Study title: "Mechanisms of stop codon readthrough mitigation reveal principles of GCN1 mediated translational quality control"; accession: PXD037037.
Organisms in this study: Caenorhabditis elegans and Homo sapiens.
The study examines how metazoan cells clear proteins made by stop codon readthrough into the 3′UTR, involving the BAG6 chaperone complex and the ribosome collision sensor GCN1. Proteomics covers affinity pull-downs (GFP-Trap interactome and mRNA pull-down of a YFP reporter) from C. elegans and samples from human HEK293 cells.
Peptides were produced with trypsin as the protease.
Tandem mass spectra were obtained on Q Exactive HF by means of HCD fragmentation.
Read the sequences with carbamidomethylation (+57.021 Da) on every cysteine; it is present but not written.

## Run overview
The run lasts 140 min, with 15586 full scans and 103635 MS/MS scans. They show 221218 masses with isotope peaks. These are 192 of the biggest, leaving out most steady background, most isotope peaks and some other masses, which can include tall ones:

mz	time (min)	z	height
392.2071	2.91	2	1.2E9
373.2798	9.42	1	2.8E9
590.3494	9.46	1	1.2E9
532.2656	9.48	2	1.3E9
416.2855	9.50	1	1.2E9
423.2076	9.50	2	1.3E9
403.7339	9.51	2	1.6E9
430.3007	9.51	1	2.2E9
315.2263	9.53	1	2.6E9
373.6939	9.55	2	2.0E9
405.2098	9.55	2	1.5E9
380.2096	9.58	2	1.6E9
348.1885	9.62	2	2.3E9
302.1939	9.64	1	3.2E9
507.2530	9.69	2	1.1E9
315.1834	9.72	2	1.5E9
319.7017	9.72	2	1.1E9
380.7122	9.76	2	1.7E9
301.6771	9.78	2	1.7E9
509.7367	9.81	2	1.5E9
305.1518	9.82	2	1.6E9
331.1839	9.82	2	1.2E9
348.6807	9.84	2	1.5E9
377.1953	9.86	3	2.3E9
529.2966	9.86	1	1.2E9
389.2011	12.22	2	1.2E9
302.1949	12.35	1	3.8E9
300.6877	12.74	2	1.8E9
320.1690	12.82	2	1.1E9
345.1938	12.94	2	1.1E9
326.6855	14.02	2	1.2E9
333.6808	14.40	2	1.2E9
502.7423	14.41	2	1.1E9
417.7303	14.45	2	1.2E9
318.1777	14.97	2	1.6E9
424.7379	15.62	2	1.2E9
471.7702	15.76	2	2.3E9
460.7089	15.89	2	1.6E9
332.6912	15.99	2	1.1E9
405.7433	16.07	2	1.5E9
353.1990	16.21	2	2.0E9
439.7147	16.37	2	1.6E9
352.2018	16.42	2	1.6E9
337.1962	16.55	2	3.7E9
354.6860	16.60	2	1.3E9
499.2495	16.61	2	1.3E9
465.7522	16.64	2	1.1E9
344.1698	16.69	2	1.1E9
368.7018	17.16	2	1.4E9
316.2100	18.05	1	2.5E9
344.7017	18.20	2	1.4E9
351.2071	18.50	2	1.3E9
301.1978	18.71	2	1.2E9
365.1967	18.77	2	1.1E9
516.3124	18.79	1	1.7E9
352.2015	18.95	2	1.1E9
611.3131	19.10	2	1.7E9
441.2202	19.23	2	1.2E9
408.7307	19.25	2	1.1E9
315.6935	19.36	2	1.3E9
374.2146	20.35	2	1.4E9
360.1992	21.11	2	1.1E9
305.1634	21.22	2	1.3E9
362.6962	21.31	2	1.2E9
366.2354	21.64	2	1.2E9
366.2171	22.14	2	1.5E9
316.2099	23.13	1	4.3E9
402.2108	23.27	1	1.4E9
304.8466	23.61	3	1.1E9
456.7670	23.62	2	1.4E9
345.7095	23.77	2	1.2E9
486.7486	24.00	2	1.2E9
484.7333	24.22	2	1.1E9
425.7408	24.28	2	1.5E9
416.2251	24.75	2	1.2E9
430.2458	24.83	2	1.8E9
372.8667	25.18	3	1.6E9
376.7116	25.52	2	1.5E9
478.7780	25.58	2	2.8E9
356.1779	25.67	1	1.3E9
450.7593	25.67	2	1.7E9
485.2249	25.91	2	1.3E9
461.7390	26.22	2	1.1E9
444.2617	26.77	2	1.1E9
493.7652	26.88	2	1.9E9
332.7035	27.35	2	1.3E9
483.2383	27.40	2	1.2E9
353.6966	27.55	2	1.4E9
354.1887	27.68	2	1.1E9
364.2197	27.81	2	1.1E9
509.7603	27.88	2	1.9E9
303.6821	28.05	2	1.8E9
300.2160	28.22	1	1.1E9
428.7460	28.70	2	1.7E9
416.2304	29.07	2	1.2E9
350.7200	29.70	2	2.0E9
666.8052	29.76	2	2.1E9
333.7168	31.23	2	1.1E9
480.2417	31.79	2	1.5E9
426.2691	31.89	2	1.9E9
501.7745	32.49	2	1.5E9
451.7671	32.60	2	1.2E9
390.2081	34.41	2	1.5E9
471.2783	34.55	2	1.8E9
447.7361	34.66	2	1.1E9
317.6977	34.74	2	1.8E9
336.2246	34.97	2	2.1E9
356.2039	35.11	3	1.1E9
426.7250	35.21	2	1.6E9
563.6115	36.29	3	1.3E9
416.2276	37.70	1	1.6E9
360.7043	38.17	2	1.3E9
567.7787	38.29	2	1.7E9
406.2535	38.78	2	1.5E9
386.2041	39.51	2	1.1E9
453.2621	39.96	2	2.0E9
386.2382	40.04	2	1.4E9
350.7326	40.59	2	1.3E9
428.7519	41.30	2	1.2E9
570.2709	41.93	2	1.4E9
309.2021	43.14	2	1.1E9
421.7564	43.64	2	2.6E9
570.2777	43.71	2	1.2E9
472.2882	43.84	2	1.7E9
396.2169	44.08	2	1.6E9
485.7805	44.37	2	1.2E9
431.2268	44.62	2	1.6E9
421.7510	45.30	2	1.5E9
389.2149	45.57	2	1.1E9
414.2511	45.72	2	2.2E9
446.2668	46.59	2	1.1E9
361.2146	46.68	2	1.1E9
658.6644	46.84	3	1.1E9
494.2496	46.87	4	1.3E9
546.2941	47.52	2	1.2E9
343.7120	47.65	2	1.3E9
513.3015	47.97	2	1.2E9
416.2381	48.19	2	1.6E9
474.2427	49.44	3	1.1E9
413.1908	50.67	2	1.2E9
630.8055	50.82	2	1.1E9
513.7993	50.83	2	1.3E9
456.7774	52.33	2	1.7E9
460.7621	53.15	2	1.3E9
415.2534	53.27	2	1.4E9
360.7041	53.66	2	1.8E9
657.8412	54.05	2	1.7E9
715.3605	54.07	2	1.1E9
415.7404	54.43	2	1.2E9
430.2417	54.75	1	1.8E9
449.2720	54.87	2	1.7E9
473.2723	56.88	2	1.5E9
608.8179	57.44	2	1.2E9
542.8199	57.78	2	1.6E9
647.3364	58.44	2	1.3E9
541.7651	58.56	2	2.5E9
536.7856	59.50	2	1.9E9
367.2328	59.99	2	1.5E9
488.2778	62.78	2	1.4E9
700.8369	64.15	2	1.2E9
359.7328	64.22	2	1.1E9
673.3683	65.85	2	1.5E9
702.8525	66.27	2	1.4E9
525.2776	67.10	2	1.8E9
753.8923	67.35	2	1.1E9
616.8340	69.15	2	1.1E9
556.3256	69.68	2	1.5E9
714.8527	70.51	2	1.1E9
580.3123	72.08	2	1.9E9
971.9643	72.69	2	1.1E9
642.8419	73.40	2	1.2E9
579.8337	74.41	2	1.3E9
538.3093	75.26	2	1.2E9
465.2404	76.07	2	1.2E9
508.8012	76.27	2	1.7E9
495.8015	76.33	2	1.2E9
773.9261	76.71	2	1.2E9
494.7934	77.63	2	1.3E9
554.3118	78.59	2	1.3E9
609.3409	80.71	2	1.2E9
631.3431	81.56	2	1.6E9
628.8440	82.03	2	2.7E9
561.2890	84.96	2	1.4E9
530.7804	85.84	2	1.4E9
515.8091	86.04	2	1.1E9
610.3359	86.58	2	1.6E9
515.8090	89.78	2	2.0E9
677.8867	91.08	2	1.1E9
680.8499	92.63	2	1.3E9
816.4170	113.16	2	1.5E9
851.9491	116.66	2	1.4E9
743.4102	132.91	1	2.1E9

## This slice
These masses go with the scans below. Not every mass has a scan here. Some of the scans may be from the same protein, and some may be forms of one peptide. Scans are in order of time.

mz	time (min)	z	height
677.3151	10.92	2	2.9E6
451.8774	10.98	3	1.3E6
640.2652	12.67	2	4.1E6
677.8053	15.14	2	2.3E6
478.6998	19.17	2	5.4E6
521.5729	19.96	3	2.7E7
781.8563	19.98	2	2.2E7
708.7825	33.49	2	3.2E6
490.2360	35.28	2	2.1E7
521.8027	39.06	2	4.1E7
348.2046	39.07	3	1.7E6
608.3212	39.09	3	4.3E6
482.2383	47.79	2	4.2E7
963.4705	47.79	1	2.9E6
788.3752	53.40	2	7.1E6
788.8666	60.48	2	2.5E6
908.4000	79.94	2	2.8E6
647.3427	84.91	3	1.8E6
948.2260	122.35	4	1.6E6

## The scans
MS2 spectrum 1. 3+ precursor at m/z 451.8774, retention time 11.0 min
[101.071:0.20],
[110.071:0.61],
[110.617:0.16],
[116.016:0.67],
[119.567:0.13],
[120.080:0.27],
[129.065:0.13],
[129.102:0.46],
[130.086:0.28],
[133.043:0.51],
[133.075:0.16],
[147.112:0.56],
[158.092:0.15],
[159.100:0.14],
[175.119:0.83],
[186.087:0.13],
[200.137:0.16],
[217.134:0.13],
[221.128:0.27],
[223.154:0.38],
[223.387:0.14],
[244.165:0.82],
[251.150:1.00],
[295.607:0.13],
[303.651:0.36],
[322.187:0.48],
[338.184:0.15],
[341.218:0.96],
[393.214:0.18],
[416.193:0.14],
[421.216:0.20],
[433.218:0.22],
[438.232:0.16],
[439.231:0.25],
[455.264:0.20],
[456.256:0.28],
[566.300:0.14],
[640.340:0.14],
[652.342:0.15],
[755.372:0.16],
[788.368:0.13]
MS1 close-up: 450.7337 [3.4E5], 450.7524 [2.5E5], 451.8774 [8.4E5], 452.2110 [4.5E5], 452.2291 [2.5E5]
What it could be:
1. HLSTCDGQNPPK (confidence 99%)
From: NF-kappa-B-repressing factor (NKRF, O15226, Homo sapiens)
Marked peaks:
- 101.071: immonium Q
- 110.071: immonium H
- 129.102: y1-H2O
- 130.086: y1-NH3
- 133.043: immonium C(cam)
- 147.112: y1
- 158.092: internal GQ-CO
- 186.087: internal GQ
- 223.154: a2
- 244.165: y2
- 251.150: b2
- 338.184: b3
- 341.218: y3
- 421.216: b4-H2O
- 438.232: y4-NH3
- 439.231: b4
- 455.264: y4
- 566.300: y5-NH3
- 640.340: y6
- 755.372: y7

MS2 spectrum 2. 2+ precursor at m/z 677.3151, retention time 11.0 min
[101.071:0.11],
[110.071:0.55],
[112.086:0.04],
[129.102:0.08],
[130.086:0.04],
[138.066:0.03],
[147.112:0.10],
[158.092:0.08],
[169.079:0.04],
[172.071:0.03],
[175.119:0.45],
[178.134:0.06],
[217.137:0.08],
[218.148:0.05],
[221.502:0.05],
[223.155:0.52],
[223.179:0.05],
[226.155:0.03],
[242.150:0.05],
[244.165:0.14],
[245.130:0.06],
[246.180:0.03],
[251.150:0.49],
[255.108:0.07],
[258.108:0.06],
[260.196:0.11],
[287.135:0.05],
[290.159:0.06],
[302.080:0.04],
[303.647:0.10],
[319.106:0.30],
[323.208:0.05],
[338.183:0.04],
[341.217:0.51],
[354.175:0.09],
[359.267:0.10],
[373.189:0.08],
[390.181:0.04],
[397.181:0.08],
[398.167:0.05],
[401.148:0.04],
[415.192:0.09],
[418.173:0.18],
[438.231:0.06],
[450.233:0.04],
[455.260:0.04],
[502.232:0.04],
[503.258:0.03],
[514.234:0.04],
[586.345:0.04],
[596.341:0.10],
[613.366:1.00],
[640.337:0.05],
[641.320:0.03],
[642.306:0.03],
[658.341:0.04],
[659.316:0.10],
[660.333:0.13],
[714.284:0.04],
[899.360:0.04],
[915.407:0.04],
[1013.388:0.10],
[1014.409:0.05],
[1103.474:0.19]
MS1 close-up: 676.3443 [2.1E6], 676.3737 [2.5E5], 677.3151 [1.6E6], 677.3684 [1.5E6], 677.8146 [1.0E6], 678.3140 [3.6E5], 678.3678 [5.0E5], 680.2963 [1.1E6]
The same neutral mass as scan 1, in a different charge state and at about the same time. Shared peaks include scan 1's b2, b3, y1, y2, y3, y4 and y6.
What it could be:
1. HLSTCDGQNPPK (confidence 99%)
From: NF-kappa-B-repressing factor (NKRF, O15226, Homo sapiens)
Marked peaks:
- 101.071: immonium Q
- 110.071: immonium H
- 129.102: y1-H2O
- 130.086: y1-NH3
- 147.112: y1
- 223.155: a2
- 226.155: y2-H2O
- 244.165: y2
- 251.150: b2
- 323.208: y3-H2O
- 338.183: b3
- 341.217: y3
- 397.181: internal GQNP
- 438.231: y4-NH3
- 455.260: y4
- 640.337: y6
- 714.284: b6
- 899.360: b8
- 1103.474: y10

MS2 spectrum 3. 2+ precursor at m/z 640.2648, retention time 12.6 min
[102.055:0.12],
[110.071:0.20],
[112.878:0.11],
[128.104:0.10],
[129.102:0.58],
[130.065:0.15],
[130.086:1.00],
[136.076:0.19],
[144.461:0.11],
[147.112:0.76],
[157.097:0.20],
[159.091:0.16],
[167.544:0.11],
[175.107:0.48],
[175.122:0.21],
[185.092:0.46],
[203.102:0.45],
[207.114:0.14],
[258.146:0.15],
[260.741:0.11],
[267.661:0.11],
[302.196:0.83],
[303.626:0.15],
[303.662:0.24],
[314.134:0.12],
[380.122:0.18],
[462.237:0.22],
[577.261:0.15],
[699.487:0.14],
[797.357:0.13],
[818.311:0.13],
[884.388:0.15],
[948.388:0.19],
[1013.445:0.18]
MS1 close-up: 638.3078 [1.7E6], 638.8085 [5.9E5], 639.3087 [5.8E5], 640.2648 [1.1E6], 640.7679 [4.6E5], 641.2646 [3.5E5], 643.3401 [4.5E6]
What it could be:
1. TTESHM[+15.9949]DWEK (confidence 99%)
From: Nucleolar transcription factor 1 (UBTF, P17480, Homo sapiens)
Marked peaks:
- 102.055: immonium E
- 110.071: immonium H
- 129.102: y1-H2O
- 130.086: y1-NH3
- 147.112: y1
- 159.091: immonium W
- 175.107: a2
- 185.092: b2-H2O
- 203.102: b2
- 258.146: y2-H2O
- 314.134: b3-H2O
- 462.237: y3
- 577.261: y4
- 797.357: y6-CH4SO
- 884.388: y7-CH4SO
- 948.388: y7

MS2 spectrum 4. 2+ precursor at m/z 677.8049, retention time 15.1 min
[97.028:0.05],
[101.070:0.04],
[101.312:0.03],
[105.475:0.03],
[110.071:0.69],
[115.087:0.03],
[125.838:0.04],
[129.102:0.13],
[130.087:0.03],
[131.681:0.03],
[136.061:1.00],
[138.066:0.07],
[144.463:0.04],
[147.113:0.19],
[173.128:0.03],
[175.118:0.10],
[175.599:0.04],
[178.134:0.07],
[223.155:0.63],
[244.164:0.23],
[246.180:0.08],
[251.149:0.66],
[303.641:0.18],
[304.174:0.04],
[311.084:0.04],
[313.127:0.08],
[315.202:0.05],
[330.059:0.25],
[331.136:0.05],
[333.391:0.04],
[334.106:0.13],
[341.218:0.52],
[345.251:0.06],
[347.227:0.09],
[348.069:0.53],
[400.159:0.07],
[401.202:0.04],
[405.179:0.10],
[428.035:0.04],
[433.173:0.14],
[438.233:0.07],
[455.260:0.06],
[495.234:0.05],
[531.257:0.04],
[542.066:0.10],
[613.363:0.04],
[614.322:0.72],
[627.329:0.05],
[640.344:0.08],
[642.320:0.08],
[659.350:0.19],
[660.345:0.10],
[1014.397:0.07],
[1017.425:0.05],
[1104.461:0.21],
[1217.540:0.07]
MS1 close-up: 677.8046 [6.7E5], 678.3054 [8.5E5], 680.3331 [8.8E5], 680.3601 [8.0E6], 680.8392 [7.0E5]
Compared with scan 2, the neutral mass is about 0.98 Da heavier. Shared peaks include scan 2's b2, y1, y2, y3 and y4. Shifted by that mass: scan 2's y10 to 1104.461.
What it could be:
1. HLSTCDGQ[+0.9840]NPPK (confidence 60%)
From: NF-kappa-B-repressing factor (NKRF, O15226, Homo sapiens), if the peptide is right
Marked peaks:
- 110.071: immonium H
- 129.102: y1-H2O
- 130.087: y1-NH3
- 147.113: y1
- 223.155: a2
- 244.164: y2
- 251.149: b2
- 341.218: y3
- 438.233: y4-NH3
- 455.260: y4
- 1014.397: b9
- 1017.425: y9
- 1104.461: y10
- 1217.540: y11

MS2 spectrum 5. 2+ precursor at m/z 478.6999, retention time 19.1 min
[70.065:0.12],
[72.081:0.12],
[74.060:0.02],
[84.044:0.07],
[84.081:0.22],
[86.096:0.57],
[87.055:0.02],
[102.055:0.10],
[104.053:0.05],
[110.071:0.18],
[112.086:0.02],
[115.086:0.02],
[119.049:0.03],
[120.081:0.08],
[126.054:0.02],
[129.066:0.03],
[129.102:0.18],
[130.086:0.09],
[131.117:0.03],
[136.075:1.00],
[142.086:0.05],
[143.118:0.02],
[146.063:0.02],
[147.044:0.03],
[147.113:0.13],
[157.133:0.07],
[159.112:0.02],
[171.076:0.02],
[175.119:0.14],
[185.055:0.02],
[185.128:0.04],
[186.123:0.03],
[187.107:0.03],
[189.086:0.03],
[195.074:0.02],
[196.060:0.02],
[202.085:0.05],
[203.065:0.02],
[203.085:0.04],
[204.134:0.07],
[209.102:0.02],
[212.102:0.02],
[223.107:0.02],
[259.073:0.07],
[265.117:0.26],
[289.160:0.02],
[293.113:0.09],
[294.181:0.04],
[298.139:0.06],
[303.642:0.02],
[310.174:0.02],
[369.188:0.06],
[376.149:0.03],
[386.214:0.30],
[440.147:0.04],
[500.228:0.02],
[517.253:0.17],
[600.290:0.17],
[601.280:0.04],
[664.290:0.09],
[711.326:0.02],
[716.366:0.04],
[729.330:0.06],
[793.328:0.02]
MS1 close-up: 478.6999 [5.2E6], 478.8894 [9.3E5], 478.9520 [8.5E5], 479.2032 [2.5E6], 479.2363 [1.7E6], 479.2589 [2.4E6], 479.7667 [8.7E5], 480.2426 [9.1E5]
What it could be:
1. YEM[+15.9949]MPNR (confidence 99%)
From: NF-kappa-B-repressing factor (NKRF, O15226, Homo sapiens)
Marked peaks:
- 70.065: immonium P
- 84.044: immonium E-H2O
- 87.055: immonium N
- 102.055: immonium E
- 104.053: immonium M
- 112.086: immonium R-NH3
- 136.075: immonium Y
- 175.119: y1
- 212.102: internal PN
- 265.117: a2
- 289.160: y2
- 293.113: b2
- 369.188: y3-NH3
- 376.149: b3-CH4SO
- 386.214: y3
- 440.147: b3
- 500.228: y4-NH3
- 517.253: y4
- 600.290: y5-CH4SO
- 664.290: y5
- 729.330: y6-CH4SO
- 793.328: y6

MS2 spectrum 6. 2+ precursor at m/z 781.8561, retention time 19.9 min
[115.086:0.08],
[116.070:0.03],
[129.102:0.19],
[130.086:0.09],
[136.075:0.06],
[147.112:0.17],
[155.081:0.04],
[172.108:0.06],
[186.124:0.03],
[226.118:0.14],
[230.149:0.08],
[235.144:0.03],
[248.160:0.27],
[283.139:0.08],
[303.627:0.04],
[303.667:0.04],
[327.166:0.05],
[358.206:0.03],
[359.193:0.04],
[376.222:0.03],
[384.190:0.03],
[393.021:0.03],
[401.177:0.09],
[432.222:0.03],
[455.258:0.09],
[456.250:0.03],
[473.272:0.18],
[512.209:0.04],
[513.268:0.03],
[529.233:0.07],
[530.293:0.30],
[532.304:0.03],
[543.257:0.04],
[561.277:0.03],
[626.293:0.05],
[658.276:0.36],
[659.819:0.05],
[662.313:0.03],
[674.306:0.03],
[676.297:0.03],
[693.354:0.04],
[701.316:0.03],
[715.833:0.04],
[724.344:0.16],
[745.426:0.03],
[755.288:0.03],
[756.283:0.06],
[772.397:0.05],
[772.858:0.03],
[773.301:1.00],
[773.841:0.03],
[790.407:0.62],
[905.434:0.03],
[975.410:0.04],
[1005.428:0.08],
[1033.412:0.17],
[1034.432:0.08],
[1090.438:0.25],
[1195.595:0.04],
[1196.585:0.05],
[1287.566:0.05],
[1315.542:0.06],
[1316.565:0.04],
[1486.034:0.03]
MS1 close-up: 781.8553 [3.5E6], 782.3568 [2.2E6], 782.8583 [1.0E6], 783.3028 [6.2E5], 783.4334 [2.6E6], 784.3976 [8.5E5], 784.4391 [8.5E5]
What it could be:
1. DERQEDPYGPQTK (confidence 99%)
From: NF-kappa-B-repressing factor (NKRF, O15226, Homo sapiens)
Marked peaks:
- 129.102: y1-H2O
- 130.086: y1-NH3
- 136.075: immonium Y
- 147.112: y1
- 155.081: internal GP
- 226.118: internal PQ
- 230.149: y2-H2O
- 248.160: y2
- 283.139: internal GPQ
- 327.166: internal PQT
- 358.206: y3-H2O
- 359.193: y3-NH3
- 376.222: y3
- 401.177: b3
- 455.258: y4-H2O
- 456.250: y4-NH3
- 473.272: y4
- 512.209: b4-NH3
- 513.268: y5-NH3
- 529.233: b4
- 530.293: y5
- 543.257: internal PYGPQ
- 658.276: b5
- 659.819: y11++
- 693.354: y6
- 715.833: y12-NH3++
- 724.344: y12++
- 755.288: b6-H2O
- 756.283: b6-NH3
- 772.397: y7-H2O
- 772.858: parent-H2O++
- 773.301: b6
- 790.407: y7
- 905.434: y8
- 1005.428: a8
- 1033.412: b8
- 1090.438: b9
- 1315.542: b11

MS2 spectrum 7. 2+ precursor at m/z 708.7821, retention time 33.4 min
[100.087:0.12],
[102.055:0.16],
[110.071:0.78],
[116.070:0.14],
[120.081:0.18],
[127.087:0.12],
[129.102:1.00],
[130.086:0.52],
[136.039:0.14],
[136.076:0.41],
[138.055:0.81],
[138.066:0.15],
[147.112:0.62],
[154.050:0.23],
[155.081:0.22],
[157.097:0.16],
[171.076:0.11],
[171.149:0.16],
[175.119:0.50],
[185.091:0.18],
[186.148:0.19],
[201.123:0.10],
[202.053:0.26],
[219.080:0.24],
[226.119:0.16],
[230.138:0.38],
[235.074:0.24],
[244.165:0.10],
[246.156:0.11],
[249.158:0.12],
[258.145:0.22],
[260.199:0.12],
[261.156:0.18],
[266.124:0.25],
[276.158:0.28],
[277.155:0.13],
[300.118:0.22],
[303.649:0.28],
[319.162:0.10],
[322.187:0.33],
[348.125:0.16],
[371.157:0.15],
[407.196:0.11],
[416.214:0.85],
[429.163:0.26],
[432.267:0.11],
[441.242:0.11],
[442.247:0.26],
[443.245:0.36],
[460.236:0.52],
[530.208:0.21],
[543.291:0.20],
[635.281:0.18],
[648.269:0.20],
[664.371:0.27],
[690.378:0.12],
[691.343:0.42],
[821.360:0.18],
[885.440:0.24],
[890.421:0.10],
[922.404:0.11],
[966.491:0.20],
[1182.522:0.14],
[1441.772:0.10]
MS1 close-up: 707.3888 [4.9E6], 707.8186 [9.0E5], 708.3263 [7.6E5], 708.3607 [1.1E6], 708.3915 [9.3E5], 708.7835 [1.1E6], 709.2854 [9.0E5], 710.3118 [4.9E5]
What it could be:
1. AM[+15.9949]EM[+15.9949]TWNNMEK (confidence 99%)
From: Nucleolar transcription factor 1 (UBTF, P17480, Homo sapiens)
Marked peaks:
- 102.055: immonium E
- 129.102: y1-H2O
- 130.086: y1-NH3
- 147.112: y1
- 155.081: b2-CH4SO
- 219.080: b2
- 258.145: y2-H2O
- 276.158: y2
- 348.125: b3
- 407.196: y3
- 635.281: y5
- 821.360: y6
- 922.404: y7

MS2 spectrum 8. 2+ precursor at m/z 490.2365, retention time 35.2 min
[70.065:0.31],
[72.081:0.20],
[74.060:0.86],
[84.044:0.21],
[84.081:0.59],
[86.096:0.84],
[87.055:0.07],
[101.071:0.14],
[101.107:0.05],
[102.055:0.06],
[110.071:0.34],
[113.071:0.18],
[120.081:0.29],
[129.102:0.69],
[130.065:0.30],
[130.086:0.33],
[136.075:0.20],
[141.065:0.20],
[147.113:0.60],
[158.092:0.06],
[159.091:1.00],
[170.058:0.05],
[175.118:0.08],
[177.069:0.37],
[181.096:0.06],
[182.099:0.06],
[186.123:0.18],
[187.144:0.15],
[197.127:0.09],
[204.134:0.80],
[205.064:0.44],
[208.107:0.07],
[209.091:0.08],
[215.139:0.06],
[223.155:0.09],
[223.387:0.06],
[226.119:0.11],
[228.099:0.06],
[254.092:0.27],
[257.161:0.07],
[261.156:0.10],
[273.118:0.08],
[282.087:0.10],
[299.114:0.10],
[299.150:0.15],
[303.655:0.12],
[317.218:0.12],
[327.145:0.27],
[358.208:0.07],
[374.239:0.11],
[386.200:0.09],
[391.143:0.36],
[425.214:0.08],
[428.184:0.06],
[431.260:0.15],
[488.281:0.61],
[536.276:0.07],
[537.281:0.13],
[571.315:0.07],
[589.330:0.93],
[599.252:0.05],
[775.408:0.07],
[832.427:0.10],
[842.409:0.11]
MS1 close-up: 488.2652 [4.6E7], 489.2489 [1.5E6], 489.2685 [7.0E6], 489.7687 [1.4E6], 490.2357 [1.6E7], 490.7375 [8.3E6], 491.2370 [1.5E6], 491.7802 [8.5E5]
What it could be:
1. M[+15.9949]GWTGGGLGK (confidence 99%)
From: NF-kappa-B-repressing factor (NKRF, O15226, Homo sapiens)
Marked peaks:
- 74.060: immonium T
- 84.081: immonium K-NH3
- 86.096: immonium L/I
- 101.107: immonium K
- 129.102: y1-H2O
- 130.086: y1-NH3
- 141.065: b2-CH4SO
- 147.113: y1
- 159.091: immonium W
- 177.069: a2
- 186.123: y2-H2O
- 204.134: y2
- 205.064: b2
- 273.118: internal TGGG
- 317.218: y3
- 327.145: b3-CH4SO
- 374.239: y4
- 391.143: b3
- 431.260: y5
- 488.281: y6
- 571.315: y7-H2O
- 589.330: y7
- 599.252: b7-CH4SO
- 775.408: y8
- 832.427: y9

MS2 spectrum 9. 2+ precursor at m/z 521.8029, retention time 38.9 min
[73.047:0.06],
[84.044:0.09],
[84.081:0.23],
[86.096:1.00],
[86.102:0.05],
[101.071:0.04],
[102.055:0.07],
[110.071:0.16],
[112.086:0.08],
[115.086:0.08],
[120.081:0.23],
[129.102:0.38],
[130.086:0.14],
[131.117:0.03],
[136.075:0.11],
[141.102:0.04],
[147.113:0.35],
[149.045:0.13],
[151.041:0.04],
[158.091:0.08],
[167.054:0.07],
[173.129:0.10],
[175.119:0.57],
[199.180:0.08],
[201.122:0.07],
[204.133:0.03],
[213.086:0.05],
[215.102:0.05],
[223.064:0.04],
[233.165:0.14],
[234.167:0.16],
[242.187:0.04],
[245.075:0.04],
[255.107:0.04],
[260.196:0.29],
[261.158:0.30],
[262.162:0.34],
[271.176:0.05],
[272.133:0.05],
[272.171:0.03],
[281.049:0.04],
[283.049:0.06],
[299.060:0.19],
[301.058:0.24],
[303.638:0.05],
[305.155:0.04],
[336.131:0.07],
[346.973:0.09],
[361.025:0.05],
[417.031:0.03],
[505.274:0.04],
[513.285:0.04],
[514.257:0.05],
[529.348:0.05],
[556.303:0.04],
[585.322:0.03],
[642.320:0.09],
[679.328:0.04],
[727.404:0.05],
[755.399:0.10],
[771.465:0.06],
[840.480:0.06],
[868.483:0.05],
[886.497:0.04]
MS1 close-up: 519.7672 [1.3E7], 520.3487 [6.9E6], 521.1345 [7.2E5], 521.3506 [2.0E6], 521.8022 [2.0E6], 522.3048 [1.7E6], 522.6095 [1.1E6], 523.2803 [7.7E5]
What it could be:
1. RDIEQIIR (confidence 99%)
From: NF-kappa-B-repressing factor (NKRF, O15226, Homo sapiens)
Marked peaks:
- 84.044: immonium E-H2O
- 86.096: immonium L/I
- 101.071: immonium Q
- 102.055: immonium E
- 112.086: immonium R-NH3
- 158.091: y1-NH3
- 175.119: y1
- 255.107: b2-NH3
- 271.176: y2-NH3
- 272.133: b2
- 513.285: parent-NH3++
- 514.257: b4
- 529.348: y4
- 642.320: b5
- 727.404: a6
- 755.399: b6
- 771.465: y6
- 868.483: b7
- 886.497: y7

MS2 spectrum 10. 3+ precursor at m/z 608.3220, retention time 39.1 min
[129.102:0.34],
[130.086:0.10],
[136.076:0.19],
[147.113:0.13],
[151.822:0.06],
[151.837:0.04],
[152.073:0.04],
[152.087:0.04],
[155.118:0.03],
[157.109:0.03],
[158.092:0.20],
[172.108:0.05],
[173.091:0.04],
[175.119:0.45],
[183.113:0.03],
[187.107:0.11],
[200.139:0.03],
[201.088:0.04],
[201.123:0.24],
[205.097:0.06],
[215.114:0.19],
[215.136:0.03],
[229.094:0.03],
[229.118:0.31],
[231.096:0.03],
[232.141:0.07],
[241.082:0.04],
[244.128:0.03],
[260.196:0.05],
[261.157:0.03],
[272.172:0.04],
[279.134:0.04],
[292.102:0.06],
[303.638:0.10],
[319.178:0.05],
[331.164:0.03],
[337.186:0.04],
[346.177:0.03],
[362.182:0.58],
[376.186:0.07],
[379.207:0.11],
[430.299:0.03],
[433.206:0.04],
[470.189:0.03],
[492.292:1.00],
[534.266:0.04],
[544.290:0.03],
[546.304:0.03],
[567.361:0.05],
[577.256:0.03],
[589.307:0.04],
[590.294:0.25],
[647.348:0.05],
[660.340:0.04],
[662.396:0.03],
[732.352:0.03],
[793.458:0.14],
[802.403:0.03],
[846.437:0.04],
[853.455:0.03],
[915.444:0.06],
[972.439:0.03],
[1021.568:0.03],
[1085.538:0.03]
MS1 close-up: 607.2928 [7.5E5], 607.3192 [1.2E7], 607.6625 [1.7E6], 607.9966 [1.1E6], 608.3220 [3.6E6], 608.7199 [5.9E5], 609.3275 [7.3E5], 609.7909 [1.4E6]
What it could be: no peptide assigned

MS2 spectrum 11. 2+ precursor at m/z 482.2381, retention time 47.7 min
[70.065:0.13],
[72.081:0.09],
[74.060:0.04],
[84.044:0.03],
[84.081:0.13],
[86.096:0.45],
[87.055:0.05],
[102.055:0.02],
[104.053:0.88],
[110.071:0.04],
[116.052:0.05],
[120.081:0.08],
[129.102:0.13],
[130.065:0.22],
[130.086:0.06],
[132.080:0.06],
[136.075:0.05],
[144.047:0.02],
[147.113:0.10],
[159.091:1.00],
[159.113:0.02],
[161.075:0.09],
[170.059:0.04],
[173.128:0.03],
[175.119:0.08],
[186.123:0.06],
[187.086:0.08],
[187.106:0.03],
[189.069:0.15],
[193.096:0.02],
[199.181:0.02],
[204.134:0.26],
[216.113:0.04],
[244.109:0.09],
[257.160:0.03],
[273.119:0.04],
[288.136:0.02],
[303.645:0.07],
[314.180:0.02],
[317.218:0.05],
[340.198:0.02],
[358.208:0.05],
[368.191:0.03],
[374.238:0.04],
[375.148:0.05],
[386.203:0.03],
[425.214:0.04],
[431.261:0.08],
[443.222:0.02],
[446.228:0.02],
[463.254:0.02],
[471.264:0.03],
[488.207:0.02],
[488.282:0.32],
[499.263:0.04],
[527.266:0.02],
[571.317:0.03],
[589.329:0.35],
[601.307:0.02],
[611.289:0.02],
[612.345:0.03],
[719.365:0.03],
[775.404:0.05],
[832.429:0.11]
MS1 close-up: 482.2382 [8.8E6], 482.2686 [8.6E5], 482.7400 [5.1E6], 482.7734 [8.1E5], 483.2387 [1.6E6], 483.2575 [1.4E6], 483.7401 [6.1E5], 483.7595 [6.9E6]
Relative to scan 8, this peptide measures about 16.00 Da lighter. Recurring here: scan 8's y2, y3, y4, y5, y6, y7, y8 and y9. Moved by the same mass: that scan's b2 to 189.069, b3 to 375.148.
What it could be:
1. MGWTGGGLGK (confidence 99%)
From: NF-kappa-B-repressing factor (NKRF, O15226, Homo sapiens)
Marked peaks:
- 74.060: immonium T
- 84.081: immonium K-NH3
- 86.096: immonium L/I
- 104.053: immonium M
- 129.102: y1-H2O
- 130.086: y1-NH3
- 147.113: y1
- 159.091: immonium W
- 161.075: a2
- 186.123: y2-H2O
- 187.106: y2-NH3
- 189.069: b2
- 204.134: y2
- 216.113: internal GW-CO
- 244.109: internal GW
- 273.119: internal TGGG
- 288.136: internal WT
- 317.218: y3
- 374.238: y4
- 375.148: b3
- 431.261: y5
- 488.282: y6
- 571.317: y7-H2O
- 589.329: y7
- 775.404: y8
- 832.429: y9

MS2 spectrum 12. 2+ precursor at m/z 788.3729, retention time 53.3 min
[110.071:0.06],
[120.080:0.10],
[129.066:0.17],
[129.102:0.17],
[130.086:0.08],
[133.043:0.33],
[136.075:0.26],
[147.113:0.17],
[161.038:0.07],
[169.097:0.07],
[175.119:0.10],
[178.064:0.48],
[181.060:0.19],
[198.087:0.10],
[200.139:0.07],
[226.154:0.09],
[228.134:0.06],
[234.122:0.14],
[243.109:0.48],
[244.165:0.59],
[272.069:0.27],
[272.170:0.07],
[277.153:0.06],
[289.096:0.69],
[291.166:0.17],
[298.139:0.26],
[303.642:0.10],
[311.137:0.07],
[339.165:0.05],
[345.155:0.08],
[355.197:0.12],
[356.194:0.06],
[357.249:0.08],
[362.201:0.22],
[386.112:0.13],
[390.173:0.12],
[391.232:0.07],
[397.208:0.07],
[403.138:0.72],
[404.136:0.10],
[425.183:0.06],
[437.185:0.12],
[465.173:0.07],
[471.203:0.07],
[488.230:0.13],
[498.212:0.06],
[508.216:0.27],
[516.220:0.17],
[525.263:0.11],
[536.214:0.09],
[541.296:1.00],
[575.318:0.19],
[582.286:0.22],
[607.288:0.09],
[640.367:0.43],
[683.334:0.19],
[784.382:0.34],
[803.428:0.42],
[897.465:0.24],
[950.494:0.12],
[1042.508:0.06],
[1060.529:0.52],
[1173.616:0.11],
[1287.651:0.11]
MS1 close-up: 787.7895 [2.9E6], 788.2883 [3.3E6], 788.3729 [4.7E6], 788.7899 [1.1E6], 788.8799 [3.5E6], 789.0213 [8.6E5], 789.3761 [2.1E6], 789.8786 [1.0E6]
What it could be:
1. CQNIYLTTGYAGSK (confidence 99%)
From: NF-kappa-B-repressing factor (NKRF, O15226, Homo sapiens)
Marked peaks:
- 129.066: internal AG
- 129.102: y1-H2O
- 130.086: y1-NH3
- 133.043: a1
- 136.075: immonium Y
- 147.113: y1
- 200.139: internal NI-CO
- 228.134: internal NI
- 243.109: internal QN
- 272.069: b2-NH3
- 277.153: internal IY
- 289.096: b2
- 291.166: y3
- 356.194: internal QNI
- 362.201: y4
- 386.112: b3-NH3
- 403.138: b3
- 488.230: a4
- 498.212: b4-H2O
- 516.220: b4
- 525.263: y5
- 582.286: y6
- 683.334: y7
- 784.382: y8
- 897.465: y9
- 1042.508: y10-H2O
- 1060.529: y10
- 1173.616: y11
- 1287.651: y12

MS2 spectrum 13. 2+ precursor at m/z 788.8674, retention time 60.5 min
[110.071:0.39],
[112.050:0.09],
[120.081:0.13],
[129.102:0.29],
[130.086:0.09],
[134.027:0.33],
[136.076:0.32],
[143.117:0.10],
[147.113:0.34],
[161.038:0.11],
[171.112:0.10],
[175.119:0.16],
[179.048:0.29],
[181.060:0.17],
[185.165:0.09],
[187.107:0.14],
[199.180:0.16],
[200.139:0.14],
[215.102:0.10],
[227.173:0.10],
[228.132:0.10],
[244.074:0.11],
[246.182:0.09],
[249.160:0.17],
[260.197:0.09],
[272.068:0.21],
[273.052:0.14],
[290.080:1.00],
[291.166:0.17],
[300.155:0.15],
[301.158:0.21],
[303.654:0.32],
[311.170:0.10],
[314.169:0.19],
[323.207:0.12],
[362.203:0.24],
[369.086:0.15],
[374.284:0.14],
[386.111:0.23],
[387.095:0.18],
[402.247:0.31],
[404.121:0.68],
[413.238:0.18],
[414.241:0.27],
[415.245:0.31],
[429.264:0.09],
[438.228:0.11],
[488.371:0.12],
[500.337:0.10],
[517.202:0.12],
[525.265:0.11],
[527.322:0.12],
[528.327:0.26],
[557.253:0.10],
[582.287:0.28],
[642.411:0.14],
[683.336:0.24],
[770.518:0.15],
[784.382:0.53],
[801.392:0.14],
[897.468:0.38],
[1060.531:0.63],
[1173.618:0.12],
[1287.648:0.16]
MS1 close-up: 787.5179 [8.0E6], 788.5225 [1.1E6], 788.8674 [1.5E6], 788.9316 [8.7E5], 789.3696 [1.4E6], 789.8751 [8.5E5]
Compared with scan 12, the neutral mass is about 0.99 Da heavier. The peaks in common include scan 12's y5, y6, y7, y8, y9, y10, y11 and y12. Moved by the same mass: that scan's b2 to 290.080, b3 to 404.121, b4 to 517.202.
What it could be:
1. CQ[+0.9840]NIYLTTGYAGSK (confidence 99%)
From: NF-kappa-B-repressing factor (NKRF, O15226, Homo sapiens)
Marked peaks:
- 129.102: y1-H2O
- 130.086: y1-NH3
- 136.076: immonium Y
- 147.113: y1
- 200.139: internal NI-CO
- 228.132: internal NI
- 272.068: b2-H2O
- 273.052: b2-NH3
- 290.080: b2
- 291.166: y3
- 362.203: y4
- 386.111: b3-H2O
- 387.095: b3-NH3
- 404.121: b3
- 517.202: b4
- 525.265: y5
- 582.287: y6
- 683.336: y7
- 784.382: y8
- 897.468: y9
- 1060.531: y10
- 1173.618: y11
- 1287.648: y12

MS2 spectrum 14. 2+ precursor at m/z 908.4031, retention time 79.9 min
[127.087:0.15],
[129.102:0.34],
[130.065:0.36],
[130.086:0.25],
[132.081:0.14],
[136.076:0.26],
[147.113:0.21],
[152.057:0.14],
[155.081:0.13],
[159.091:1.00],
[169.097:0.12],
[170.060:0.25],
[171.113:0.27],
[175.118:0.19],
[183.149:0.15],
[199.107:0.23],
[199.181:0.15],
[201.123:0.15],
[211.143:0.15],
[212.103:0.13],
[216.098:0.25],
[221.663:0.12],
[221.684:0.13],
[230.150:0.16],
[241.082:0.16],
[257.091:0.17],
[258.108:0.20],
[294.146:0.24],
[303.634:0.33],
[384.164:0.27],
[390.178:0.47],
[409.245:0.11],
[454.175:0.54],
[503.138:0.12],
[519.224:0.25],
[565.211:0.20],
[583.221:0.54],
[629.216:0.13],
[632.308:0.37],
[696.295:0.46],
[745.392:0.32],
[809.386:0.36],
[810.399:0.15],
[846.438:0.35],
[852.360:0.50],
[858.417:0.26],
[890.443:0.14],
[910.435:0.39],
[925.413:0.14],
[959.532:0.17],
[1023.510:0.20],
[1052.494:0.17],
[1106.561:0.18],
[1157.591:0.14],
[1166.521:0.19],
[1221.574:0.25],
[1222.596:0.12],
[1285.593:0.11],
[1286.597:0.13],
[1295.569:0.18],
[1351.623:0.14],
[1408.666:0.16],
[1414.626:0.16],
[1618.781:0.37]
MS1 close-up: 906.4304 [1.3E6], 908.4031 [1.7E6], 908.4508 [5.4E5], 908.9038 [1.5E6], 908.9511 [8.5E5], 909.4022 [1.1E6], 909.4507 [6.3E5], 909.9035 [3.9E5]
What it could be:
1. WSQEDM[+15.9949]LTLLECM[+15.9949]K (confidence 99%)
From: Nucleolar transcription factor 1 (UBTF, P17480, Homo sapiens)
Marked peaks:
- 129.102: y1-H2O
- 130.086: y1-NH3
- 147.113: y1
- 159.091: immonium W
- 230.150: y2-CH4SO
- 294.146: y2
- 384.164: b3-H2O
- 390.178: y3-CH4SO
- 454.175: y3
- 519.224: y4-CH4SO
- 565.211: y4-H2O
- 583.221: y4
- 629.216: b5-NH3
- 632.308: y5-CH4SO
- 696.295: y5
- 745.392: y6-CH4SO
- 809.386: y6
- 846.438: y7-CH4SO
- 910.435: y7
- 1023.510: y8
- 1106.561: y9-CH4SO
- 1221.574: y10-CH4SO
- 1285.593: y10
- 1286.597: y10 isotope
- 1414.626: y11

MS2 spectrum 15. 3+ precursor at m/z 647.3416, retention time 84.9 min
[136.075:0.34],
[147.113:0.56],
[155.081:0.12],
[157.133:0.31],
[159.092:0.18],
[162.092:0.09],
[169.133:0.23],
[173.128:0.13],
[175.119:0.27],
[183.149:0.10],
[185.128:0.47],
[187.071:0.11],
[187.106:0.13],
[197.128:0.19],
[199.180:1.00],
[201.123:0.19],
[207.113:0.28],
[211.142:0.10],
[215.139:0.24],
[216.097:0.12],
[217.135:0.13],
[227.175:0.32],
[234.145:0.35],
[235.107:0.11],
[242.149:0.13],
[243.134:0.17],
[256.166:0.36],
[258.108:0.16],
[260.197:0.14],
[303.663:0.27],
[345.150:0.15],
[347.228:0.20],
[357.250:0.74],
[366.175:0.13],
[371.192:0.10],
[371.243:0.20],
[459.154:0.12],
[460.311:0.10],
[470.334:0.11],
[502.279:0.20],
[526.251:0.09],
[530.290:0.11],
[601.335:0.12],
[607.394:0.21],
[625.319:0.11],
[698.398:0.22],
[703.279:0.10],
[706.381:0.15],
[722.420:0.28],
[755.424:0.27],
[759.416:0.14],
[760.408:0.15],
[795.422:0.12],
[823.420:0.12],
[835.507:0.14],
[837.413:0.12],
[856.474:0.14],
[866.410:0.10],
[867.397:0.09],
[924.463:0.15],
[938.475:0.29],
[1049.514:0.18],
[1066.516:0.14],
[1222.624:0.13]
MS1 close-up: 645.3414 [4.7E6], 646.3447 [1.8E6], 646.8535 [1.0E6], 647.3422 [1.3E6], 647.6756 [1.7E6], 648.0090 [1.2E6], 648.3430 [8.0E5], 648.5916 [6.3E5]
What it could be:
1. FSQELLSNGELN[+0.9840]HLPLK (confidence 98%)
From: Nucleolar transcription factor 1 (UBTF, P17480, Homo sapiens)
Marked peaks:
- 147.113: y1
- 207.113: a2
- 235.107: b2
- 260.197: y2
- 345.150: b3-H2O
- 357.250: y3
- 366.175: internal LN[+0.9840]H
- 371.192: internal QEL
- 470.334: y4
- 502.279: y9-H2O++
- 607.394: y5
- 722.420: y6
- 835.507: y7

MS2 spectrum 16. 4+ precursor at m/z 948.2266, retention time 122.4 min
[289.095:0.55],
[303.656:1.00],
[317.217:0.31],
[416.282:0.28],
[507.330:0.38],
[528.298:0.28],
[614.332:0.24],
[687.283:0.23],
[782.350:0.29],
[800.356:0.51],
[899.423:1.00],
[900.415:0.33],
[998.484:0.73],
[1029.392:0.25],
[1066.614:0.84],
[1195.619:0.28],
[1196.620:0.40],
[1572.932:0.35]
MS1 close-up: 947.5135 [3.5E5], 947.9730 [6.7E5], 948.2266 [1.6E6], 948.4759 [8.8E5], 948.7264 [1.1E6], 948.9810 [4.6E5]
What it could be:
1. HTFGEDLVVCQIGM[+15.9949]SSYEFPPALKPPEDLVVLGK isolated at M+1 (confidence 90%)
From: NF-kappa-B-repressing factor (NKRF, O15226, Homo sapiens)
Marked peaks:
- 289.095: internal CQ
- 317.217: y3
- 416.282: y4
- 507.330: internal PPALK
- 687.283: b6
- 782.350: b7-H2O
- 800.356: b7
- 899.423: b8
- 998.484: b9
- 1066.614: y10
- 1195.619: y22++
- 1572.932: y15

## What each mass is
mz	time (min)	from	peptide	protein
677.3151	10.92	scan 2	HLSTCDGQNPPK	NKRF
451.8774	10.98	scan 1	HLSTCDGQNPPK	NKRF
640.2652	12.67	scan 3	TTESHM[+15.9949]DWEK	UBTF
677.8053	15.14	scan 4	HLSTCDGQ[+0.9840]NPPK (uncertain)	NKRF, if the peptide is right
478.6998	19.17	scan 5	YEM[+15.9949]MPNR	NKRF
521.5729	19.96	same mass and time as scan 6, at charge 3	DERQEDPYGPQTK	NKRF
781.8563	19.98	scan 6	DERQEDPYGPQTK	NKRF
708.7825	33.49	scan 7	AM[+15.9949]EM[+15.9949]TWNNMEK	UBTF
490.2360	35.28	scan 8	M[+15.9949]GWTGGGLGK	NKRF
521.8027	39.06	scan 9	RDIEQIIR	NKRF
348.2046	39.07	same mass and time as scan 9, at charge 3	RDIEQIIR	NKRF
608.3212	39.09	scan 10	not assigned	-
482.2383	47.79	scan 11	MGWTGGGLGK	NKRF
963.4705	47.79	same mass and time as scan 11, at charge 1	MGWTGGGLGK	NKRF
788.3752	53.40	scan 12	CQNIYLTTGYAGSK	NKRF
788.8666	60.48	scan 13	CQ[+0.9840]NIYLTTGYAGSK	NKRF
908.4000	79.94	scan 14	WSQEDM[+15.9949]LTLLECM[+15.9949]K	UBTF
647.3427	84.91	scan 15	FSQELLSNGELN[+0.9840]HLPLK	UBTF
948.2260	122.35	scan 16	HTFGEDLVVCQIGM[+15.9949]SSYEFPPALKPPEDLVVLGK isolated at M+1	NKRF

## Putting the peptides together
- Scans 1, 2, 5, 6, 8, 9, 11, 12, 13 and 16: 7 peptides of NF-kappa-B-repressing factor (NKRF, O15226, Homo sapiens). These scans cover residues 33-44, 69-81, 246-259, 289-322, 368-374, 562-571 and 604-611 of its 690 residues. Scan 4 may belong here too.
- Scans 3, 7, 14 and 15: 4 peptides of Nucleolar transcription factor 1 (UBTF, P17480, Homo sapiens). These scans cover residues 22-35, 48-57, 514-524 and 578-594 of its 764 residues.